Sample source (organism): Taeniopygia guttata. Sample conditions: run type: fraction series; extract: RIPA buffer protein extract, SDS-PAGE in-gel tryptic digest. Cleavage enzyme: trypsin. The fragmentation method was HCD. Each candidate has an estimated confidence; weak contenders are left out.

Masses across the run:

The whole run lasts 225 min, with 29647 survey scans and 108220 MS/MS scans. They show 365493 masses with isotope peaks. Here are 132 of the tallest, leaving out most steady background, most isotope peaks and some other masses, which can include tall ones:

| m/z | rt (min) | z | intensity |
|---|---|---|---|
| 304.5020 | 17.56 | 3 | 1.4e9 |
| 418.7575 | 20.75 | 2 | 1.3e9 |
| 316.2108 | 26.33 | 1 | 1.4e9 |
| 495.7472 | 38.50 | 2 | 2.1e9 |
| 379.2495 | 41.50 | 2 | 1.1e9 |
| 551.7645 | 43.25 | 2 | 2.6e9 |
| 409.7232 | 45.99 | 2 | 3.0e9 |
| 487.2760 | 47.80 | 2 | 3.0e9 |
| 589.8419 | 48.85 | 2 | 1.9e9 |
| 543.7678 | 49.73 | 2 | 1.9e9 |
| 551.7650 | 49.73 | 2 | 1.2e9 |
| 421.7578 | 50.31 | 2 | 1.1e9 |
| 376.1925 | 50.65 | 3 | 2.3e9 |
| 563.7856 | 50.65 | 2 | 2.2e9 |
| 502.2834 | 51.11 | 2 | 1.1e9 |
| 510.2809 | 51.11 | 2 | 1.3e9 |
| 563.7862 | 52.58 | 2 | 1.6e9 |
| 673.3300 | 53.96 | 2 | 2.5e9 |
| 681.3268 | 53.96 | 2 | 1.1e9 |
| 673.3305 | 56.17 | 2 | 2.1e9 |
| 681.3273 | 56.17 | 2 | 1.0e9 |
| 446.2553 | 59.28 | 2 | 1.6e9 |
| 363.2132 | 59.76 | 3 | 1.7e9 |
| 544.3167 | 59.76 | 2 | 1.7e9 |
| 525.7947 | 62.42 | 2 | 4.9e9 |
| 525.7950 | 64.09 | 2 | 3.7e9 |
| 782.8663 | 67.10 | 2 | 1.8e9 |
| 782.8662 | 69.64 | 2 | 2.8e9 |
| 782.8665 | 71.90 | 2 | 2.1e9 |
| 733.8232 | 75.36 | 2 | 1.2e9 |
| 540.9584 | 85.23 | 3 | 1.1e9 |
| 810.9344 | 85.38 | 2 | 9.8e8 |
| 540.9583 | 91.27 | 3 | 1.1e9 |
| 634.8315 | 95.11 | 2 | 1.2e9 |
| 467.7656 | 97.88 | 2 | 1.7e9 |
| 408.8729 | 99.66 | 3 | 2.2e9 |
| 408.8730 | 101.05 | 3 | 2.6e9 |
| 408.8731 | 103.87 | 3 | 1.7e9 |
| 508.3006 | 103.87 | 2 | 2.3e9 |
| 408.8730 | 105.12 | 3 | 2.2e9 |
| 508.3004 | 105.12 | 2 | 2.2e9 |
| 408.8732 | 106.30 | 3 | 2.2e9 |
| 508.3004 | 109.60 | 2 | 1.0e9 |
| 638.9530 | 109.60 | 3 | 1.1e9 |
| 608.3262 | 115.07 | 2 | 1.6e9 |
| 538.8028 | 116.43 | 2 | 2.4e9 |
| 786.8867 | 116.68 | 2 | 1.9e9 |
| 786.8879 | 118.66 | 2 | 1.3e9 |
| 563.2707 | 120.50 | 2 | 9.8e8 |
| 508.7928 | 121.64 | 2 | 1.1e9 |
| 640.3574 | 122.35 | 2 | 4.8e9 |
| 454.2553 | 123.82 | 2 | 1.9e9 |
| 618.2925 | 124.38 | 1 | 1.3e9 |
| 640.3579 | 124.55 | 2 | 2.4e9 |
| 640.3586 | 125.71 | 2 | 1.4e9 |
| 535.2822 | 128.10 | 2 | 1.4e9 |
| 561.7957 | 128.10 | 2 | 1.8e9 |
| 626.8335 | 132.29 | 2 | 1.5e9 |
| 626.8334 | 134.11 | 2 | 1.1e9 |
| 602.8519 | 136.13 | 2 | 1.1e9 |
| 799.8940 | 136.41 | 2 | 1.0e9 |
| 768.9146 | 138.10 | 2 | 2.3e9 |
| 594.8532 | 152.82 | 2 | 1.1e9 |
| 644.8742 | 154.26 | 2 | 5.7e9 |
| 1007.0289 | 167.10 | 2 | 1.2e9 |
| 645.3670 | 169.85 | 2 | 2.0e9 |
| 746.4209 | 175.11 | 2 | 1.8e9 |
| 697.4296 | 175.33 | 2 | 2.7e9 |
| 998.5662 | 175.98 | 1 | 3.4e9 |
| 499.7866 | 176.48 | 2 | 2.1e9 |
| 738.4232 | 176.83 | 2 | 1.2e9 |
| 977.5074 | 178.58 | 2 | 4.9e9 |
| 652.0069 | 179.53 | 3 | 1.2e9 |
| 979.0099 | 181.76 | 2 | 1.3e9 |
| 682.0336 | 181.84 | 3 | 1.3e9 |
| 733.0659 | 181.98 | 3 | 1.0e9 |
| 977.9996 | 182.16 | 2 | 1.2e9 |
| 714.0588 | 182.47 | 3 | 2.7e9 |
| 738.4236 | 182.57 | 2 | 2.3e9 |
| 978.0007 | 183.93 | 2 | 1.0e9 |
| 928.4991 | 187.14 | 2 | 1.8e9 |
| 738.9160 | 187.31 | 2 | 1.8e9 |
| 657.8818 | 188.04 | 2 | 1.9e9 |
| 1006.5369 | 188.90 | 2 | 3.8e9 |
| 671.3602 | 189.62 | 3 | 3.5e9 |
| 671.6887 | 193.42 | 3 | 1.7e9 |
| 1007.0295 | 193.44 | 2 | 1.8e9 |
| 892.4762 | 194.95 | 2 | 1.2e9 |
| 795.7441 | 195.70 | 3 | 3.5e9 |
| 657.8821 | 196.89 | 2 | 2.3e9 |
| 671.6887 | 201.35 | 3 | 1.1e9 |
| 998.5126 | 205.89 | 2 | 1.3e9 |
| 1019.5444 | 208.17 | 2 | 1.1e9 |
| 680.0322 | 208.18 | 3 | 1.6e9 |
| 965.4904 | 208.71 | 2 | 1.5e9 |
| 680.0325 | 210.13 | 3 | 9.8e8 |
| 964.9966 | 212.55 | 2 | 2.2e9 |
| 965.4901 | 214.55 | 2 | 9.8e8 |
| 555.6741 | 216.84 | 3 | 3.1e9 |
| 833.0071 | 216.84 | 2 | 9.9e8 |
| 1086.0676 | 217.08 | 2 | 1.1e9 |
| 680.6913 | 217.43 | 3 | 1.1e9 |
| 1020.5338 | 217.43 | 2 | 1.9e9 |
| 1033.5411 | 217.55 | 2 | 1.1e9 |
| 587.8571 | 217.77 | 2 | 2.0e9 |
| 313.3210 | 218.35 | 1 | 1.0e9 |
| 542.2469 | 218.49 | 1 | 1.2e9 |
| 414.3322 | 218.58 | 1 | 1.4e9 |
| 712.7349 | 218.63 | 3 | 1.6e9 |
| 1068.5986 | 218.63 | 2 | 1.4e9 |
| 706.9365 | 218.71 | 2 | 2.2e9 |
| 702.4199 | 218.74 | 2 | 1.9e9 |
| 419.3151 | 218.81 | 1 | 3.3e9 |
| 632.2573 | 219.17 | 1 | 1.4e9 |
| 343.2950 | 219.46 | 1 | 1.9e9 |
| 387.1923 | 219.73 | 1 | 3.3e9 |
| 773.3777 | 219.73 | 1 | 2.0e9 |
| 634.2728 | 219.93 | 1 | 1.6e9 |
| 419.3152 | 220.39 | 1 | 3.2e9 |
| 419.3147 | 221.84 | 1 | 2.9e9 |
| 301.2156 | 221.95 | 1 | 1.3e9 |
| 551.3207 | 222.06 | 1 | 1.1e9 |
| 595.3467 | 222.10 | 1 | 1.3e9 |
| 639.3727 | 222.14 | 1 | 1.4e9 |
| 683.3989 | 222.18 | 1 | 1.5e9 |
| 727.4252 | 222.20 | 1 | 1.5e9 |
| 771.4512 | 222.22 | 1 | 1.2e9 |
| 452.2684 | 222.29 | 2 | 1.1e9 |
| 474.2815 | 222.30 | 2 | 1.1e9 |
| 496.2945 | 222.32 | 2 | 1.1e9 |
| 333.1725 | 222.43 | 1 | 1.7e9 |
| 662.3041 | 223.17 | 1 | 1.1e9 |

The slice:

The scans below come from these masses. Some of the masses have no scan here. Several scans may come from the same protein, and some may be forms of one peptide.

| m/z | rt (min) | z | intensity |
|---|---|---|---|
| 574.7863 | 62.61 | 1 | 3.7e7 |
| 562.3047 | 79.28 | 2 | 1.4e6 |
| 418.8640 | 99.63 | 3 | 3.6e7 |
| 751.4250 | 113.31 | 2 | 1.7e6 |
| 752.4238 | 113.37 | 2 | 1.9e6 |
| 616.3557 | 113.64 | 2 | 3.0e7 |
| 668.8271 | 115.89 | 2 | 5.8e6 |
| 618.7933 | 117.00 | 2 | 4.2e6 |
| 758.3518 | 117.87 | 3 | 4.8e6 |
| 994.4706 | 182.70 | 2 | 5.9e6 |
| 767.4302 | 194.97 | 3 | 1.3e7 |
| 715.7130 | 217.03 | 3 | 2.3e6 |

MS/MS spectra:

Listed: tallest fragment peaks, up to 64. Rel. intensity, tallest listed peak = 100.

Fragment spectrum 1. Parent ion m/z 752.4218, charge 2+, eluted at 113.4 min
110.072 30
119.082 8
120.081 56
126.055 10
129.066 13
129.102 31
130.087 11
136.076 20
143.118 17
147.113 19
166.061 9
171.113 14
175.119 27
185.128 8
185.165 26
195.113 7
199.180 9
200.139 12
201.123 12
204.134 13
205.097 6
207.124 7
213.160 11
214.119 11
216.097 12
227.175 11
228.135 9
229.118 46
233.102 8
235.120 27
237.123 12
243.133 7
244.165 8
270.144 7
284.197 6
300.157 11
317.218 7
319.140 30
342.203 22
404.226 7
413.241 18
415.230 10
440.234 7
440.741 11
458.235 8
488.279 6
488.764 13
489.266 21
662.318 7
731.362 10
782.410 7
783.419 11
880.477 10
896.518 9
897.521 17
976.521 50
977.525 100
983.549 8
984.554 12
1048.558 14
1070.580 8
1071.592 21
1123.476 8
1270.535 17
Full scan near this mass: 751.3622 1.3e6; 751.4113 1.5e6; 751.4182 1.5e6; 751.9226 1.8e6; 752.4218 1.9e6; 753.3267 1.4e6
Sequence: VEILAPPPGAVPGER selected as M+2
Chance of being right: 0.98
Other candidates: none in contention
Source protein: Aminoacyl tRNA synthetase complex interacting multifunctional protein 1 (AIMP1, H0Z0E7)
Assigned peaks: y1 = 175.119, y4 = 458.235, y8 = 782.410, y9^2 = 440.234, y10 = 976.521, y10^2 = 488.764, b2 = 229.118, b3 = 342.203, a2 = 201.123, y10^2 iso1 = 489.266, y8 iso1 = 783.419, y10 iso1 = 977.525

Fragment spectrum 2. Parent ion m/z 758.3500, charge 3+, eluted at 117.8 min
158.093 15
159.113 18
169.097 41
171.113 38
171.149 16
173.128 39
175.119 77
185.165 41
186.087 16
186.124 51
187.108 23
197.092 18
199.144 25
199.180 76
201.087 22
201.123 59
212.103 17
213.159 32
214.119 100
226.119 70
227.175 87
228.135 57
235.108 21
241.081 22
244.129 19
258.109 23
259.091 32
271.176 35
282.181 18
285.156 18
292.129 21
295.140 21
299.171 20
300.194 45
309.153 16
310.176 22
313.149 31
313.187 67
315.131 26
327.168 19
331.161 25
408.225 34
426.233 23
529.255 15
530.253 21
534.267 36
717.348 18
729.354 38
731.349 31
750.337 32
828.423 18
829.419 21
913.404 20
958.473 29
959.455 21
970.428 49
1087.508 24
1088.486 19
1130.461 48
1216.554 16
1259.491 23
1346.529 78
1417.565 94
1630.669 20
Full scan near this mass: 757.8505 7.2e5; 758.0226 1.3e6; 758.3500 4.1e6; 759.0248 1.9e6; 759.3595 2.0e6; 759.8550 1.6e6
Sequence: GSVSLVVN(deam)VASEC(cam)GYTDSHYK
Chance of being right: 0.65
Other candidates: GSVSLVVNVASEC(cam)GYTDSHYK selected as M+1 (confidence 0.20)
Source protein: Glutathione peroxidase (GPX7, A0A674GPA2)
Assigned peaks (best match): y2 = 310.176, y4 = 534.267, y6 = 750.337, y7 = 913.404, y8 = 970.428, y9 = 1130.461, y10 = 1259.491, y11 = 1346.529, y12 = 1417.565, b3 = 244.129, b4 = 331.161, b3-H2O = 226.119, b4-H2O = 313.149, b5-H2O = 426.233, int. VSL-H2O = 282.181, int. VSL = 300.194

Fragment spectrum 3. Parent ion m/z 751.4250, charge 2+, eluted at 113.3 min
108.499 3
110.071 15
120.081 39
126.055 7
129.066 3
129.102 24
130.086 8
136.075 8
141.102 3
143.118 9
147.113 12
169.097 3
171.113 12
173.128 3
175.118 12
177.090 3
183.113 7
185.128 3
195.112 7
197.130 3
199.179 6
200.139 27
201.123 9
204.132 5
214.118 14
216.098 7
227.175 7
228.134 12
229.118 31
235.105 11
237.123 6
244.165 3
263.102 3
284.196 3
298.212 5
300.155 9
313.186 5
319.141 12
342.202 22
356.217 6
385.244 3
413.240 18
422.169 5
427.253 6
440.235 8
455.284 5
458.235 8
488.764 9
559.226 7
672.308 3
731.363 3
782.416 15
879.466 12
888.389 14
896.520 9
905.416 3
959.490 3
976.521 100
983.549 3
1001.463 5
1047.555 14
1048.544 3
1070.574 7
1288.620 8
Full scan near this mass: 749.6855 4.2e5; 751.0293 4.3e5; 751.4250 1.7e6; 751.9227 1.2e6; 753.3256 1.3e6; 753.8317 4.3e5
Sequence: VEILAPPPGAVPGER
Chance of being right: 0.99
Other candidates: none in contention
Source protein: Aminoacyl tRNA synthetase complex interacting multifunctional protein 1 (AIMP1, H0Z0E7)
Assigned peaks: y1 = 175.118, y4 = 458.235, y8 = 782.416, y9 = 879.466, y9^2 = 440.235, y10 = 976.521, y10^2 = 488.764, y11 = 1047.555, b2 = 229.118, b3 = 342.202, b4 = 455.284, y10-NH3 = 959.490, a2 = 201.123, int. GAV = 228.134, int. ILA = 298.212, int. EIL = 356.217, int. EILA = 427.253

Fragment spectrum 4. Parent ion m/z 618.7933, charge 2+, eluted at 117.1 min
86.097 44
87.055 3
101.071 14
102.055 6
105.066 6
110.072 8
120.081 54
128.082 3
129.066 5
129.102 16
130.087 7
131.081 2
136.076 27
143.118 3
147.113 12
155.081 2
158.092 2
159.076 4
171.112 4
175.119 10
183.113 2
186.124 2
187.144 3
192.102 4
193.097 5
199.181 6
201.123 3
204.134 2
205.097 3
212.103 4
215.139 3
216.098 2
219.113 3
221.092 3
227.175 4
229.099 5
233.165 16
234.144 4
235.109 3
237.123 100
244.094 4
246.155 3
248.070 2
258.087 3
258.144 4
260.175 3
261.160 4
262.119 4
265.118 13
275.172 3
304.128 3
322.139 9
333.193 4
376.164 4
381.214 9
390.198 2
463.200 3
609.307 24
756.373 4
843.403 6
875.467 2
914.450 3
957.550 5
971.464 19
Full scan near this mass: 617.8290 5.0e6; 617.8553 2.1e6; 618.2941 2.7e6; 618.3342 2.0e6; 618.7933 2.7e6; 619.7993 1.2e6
Sequence: TYGASFPMFSK selected as M+1
Chance of being right: 0.99
Other candidates: none in contention
Source protein: Glutathione peroxidase (GPX7, A0A674GPA2)
Assigned peaks: y1 = 147.113, y2 = 234.144, y3 = 381.214, y5 = 609.307, y6 = 756.373, y7 = 843.403, y8 = 914.450, y9 = 971.464, b2 = 265.118, b3 = 322.139, y1-H2O = 129.102, y1-NH3 = 130.087, b3-H2O = 304.128, a2 = 237.123, int. GA-CO = 101.071, int. GA = 129.066, int. AS-CO = 131.081, int. AS = 159.076, int. YG-CO = 193.097, int. GAS = 216.098, int. YG = 221.092, int. PM = 229.099, int. SF = 235.109, int. SFPM = 463.200, immonium F = 120.081, immonium Y = 136.076

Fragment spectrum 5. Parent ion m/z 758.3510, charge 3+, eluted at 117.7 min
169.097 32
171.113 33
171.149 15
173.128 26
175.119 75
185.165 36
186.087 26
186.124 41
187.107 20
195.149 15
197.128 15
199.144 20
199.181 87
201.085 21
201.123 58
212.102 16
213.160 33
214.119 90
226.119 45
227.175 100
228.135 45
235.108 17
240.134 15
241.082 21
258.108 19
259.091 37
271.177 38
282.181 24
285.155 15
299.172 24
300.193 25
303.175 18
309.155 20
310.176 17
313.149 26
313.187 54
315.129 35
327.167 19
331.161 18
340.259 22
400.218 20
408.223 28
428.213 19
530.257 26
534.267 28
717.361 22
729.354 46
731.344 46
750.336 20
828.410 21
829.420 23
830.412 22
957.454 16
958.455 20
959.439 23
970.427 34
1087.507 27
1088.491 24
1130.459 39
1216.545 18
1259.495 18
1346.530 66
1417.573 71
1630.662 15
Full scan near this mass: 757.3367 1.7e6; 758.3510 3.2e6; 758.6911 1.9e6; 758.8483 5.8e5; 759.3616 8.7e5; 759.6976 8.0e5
Sequence: GSVSLVVN(deam)VASEC(cam)GYTDSHYK
Chance of being right: 0.70
Other candidates: GSVSLVVNVASEC(cam)GYTDSHYK selected as M+1 (confidence 0.20)
Source protein: Glutathione peroxidase (GPX7, A0A674GPA2)
Assigned peaks (best match): y2 = 310.176, y4 = 534.267, y6 = 750.336, y8 = 970.427, y9 = 1130.459, y10 = 1259.495, y11 = 1346.530, y12 = 1417.573, b4 = 331.161, b3-H2O = 226.119, b4-H2O = 313.149

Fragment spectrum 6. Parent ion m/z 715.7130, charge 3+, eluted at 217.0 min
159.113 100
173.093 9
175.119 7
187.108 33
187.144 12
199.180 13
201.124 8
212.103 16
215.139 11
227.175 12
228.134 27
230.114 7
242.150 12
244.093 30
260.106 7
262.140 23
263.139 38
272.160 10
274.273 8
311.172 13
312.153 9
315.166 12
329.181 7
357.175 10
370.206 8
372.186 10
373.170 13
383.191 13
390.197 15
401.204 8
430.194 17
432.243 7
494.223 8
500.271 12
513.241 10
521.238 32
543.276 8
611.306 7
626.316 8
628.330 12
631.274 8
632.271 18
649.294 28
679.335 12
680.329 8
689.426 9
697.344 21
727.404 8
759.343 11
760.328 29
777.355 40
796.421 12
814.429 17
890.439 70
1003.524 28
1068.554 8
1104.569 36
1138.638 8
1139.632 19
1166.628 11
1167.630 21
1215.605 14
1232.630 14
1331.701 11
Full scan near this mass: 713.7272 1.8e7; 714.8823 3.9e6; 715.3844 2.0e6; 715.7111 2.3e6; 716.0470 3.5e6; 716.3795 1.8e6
Sequence: SVQDLTAVVQTLLQQMQDK
Chance of being right: 0.99
Other candidates: none in contention
Source protein: Heat shock factor-binding protein 1 (B5G3X2)
Assigned peaks: y2 = 262.140, y3 = 390.197, y4 = 521.238, y5 = 649.294, y6 = 777.355, y7 = 890.439, y8 = 1003.524, y9 = 1104.569, y10 = 1232.630, y11 = 1331.701, b2 = 187.108, b3 = 315.166, b4 = 430.194, b5 = 543.276, b8 = 814.429, y3-H2O = 372.186, y3-NH3 = 373.170, y5-NH3 = 632.271, y6-H2O = 759.343, y6-NH3 = 760.328, y10-NH3 = 1215.605, b6-H2O = 626.316, b8-H2O = 796.421, a2 = 159.113, int. TA = 173.093, int. LT-CO = 187.144, int. LL-CO = 199.180, int. QT-H2O = 212.103, int. LT = 215.139, int. LL = 227.175, int. VQ = 228.134, int. QT = 230.114, int. LQ = 242.150, int. QD = 244.093, int. QM = 260.106, int. TAV = 272.160, int. VQT-H2O = 311.172, int. VQT = 329.181, int. QDL = 357.175, int. LQQ = 370.206, int. DLTA = 401.204

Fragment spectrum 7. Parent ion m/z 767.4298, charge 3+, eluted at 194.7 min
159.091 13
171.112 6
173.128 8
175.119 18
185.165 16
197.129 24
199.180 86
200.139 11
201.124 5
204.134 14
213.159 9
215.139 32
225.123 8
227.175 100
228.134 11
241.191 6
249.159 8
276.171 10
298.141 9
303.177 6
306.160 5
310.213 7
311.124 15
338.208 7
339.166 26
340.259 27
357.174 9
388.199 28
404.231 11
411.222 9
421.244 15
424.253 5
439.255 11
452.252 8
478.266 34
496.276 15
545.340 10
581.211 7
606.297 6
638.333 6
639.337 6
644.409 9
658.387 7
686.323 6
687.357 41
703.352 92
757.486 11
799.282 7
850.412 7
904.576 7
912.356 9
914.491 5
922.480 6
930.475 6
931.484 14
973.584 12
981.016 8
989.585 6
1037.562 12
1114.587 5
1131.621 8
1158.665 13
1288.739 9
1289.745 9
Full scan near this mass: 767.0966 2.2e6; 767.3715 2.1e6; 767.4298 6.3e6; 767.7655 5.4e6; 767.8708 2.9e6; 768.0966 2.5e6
Sequence: unidentified

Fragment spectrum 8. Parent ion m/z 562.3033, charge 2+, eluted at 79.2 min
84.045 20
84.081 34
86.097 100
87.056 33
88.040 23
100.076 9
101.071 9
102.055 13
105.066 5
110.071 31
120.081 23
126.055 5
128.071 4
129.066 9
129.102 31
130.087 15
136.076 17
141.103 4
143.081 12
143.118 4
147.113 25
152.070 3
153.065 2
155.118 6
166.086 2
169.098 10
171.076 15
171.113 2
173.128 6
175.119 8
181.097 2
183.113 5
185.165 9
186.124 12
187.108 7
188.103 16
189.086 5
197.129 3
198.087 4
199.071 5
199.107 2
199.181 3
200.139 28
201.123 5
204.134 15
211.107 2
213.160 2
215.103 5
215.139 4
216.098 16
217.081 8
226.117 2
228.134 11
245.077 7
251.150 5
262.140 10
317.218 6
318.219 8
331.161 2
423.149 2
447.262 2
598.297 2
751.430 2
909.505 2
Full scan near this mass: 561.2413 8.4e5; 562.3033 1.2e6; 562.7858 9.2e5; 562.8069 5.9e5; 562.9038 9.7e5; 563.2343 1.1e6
Sequence: VDGTFSVLASK
Chance of being right: 0.90
Other candidates: none in contention
Source protein: Alpha 2-HS glycoprotein (AHSG, H0ZJJ6)
Assigned peaks: y1 = 147.113, y7 = 751.430, y9 = 909.505, b2 = 215.103, y1-H2O = 129.102, y1-NH3 = 130.087, a2 = 187.108, int. FSVL = 447.262, immonium K-NH3 = 84.081, immonium L/I = 86.097, immonium D = 88.040, immonium F = 120.081

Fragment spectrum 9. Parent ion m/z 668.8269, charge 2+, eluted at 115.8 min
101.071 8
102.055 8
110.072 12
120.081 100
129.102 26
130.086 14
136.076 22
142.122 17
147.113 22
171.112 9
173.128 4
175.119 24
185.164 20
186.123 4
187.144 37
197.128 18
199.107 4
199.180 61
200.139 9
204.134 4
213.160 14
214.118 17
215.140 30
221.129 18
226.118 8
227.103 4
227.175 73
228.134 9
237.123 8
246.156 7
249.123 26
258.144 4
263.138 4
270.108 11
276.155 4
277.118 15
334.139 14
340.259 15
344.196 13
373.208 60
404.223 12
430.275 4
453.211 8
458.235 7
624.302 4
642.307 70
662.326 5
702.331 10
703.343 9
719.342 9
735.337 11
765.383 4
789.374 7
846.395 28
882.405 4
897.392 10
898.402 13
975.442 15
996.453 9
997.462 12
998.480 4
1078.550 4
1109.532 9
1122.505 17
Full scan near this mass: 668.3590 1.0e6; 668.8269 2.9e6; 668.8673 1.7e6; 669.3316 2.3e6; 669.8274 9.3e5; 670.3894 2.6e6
Sequence: ITFEGFPGDPEK
Chance of being right: 0.99
Other candidates: none in contention
Source protein: Aminoacyl tRNA synthetase complex interacting multifunctional protein 1 (AIMP1, H0Z0E7)
Assigned peaks: y1 = 147.113, y2 = 276.155, y3 = 373.208, y6 = 642.307, y7 = 789.374, y8 = 846.395, y9 = 975.442, y10 = 1122.505, b2 = 215.140, y1-H2O = 129.102, y1-NH3 = 130.086, y2-H2O = 258.144, y6-H2O = 624.302, b2-H2O = 197.128, b3-H2O = 344.196, a2 = 187.144, int. PE-CO = 199.107, int. TF-CO = 221.129, int. PE = 227.103, int. TF = 249.123, int. PGD = 270.108, int. FE = 277.118, int. FEG = 334.139, immonium E = 102.055, immonium F = 120.081

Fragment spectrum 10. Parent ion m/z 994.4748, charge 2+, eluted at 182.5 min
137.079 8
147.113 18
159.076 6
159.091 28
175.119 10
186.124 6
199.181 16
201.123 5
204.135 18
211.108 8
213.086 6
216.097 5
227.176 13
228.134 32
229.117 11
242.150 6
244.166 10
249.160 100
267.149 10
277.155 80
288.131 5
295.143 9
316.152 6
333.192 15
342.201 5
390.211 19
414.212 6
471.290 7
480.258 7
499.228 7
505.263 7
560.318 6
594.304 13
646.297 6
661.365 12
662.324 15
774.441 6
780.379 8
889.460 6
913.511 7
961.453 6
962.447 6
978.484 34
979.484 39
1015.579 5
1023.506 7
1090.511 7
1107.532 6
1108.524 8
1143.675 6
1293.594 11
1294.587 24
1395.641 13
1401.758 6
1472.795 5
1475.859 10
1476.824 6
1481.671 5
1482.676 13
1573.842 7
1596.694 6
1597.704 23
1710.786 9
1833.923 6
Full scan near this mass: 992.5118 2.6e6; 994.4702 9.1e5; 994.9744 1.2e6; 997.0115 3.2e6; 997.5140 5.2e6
Sequence: YLIDSTGEEPTWNFWK selected as M+2
Chance of being right: 0.99
Other candidates: none in contention
Source protein: Glutathione peroxidase (GPX7, A0A674GPA2)
Assigned peaks: y1 = 147.113, y2 = 333.192, y3 = 480.258, y4 = 594.304, y5 = 780.379, y7 = 978.484, y8 = 1107.532, y10 = 1293.594, y12 = 1481.671, y13 = 1596.694, b2 = 277.155, b4 = 505.263, y7-NH3 = 961.453, a2 = 249.160, int. TG = 159.076, int. LI-CO = 199.181, int. ID-CO = 201.123, int. LI = 227.176, int. ID = 229.117, int. IDS = 316.152, int. LID = 342.201, int. PTWN = 499.228, int. PTWNF = 646.297, immonium W = 159.091, y7 iso1 = 979.484, y10 iso1 = 1294.587, y12 iso1 = 1482.676, y13 iso1 = 1597.704

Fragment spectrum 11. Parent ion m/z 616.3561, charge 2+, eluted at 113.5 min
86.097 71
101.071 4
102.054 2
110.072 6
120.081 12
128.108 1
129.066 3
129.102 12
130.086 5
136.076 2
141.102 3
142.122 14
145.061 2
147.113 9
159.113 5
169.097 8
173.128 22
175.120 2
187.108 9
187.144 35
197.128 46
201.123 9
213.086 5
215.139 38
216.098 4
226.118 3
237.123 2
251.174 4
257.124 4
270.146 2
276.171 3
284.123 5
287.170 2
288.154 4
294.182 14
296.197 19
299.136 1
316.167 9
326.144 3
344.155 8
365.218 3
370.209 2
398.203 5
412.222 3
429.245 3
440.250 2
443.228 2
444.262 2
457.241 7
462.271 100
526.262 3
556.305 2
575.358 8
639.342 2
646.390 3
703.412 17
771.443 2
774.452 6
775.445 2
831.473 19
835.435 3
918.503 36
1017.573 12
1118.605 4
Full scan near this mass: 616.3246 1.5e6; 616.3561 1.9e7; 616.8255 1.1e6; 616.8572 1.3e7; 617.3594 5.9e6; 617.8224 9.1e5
Sequence: ITVSGAGAIPAFK
Chance of being right: 0.99
Other candidates: none in contention
Source protein: Glutathione peroxidase (GPX7, A0A674GPA2)
Assigned peaks: y1 = 147.113, y2 = 294.182, y3 = 365.218, y4 = 462.271, y5 = 575.358, y6 = 646.390, y7 = 703.412, y8 = 774.452, y9 = 831.473, y10 = 918.503, y11 = 1017.573, b2 = 215.139, y1-H2O = 129.102, y1-NH3 = 130.086, y2-H2O = 276.171, y4-H2O = 444.262, b2-H2O = 197.128, b3-H2O = 296.197, b5-H2O = 440.250, b8-H2O = 639.342, a2 = 187.144, int. GA-CO = 101.071, int. GA = 129.066, int. PA-CO = 141.102, int. SG = 145.061, int. VS-CO = 159.113, int. PA = 169.097, int. TV-CO = 173.128, int. VS = 187.108, int. TV = 201.123, int. SGA = 216.098, int. GAGA = 257.124, int. TVS-H2O = 270.146, int. TVS = 288.154, int. PAF = 316.167, immonium L/I = 86.097, immonium F = 120.081

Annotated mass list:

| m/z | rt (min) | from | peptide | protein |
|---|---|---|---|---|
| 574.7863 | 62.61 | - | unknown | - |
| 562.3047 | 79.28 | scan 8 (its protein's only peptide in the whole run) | VDGTFSVLASK | AHSG (rests on one peptide) |
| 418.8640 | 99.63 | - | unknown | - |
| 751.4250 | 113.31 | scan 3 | VEILAPPPGAVPGER | AIMP1 |
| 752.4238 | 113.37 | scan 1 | VEILAPPPGAVPGER selected as M+2 | AIMP1 |
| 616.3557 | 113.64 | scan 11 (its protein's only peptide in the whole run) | ITVSGAGAIPAFK | GPX7 (rests on one peptide) |
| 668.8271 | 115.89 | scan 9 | ITFEGFPGDPEK | AIMP1 |
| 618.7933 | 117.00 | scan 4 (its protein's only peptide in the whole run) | TYGASFPMFSK selected as M+1 | GPX7 (rests on one peptide) |
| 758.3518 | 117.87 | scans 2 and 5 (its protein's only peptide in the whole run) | GSVSLVVN(deam)VASEC(cam)GYTDSHYK (uncertain) | GPX7 (rests on one peptide) |
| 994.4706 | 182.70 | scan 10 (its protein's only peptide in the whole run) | YLIDSTGEEPTWNFWK selected as M+2 | GPX7 (rests on one peptide) |
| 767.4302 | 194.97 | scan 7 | unknown | - |
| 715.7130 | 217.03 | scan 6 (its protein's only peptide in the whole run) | SVQDLTAVVQTLLQQMQDK | Heat shock factor-binding protein 1 (B5G3X2) (rests on one peptide) |

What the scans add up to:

- Scans 1, 3 and 9: 2 peptides of Aminoacyl tRNA synthetase complex interacting multifunctional protein 1 (AIMP1, H0Z0E7). These scans cover residues 242-268 of its 318 residues.
- Scans 2, 4, 5, 10 and 11: 4 peptides of Glutathione peroxidase (GPX7, A0A674GPA2). These scans cover residues 68-88 and 130-169 of its 210 residues.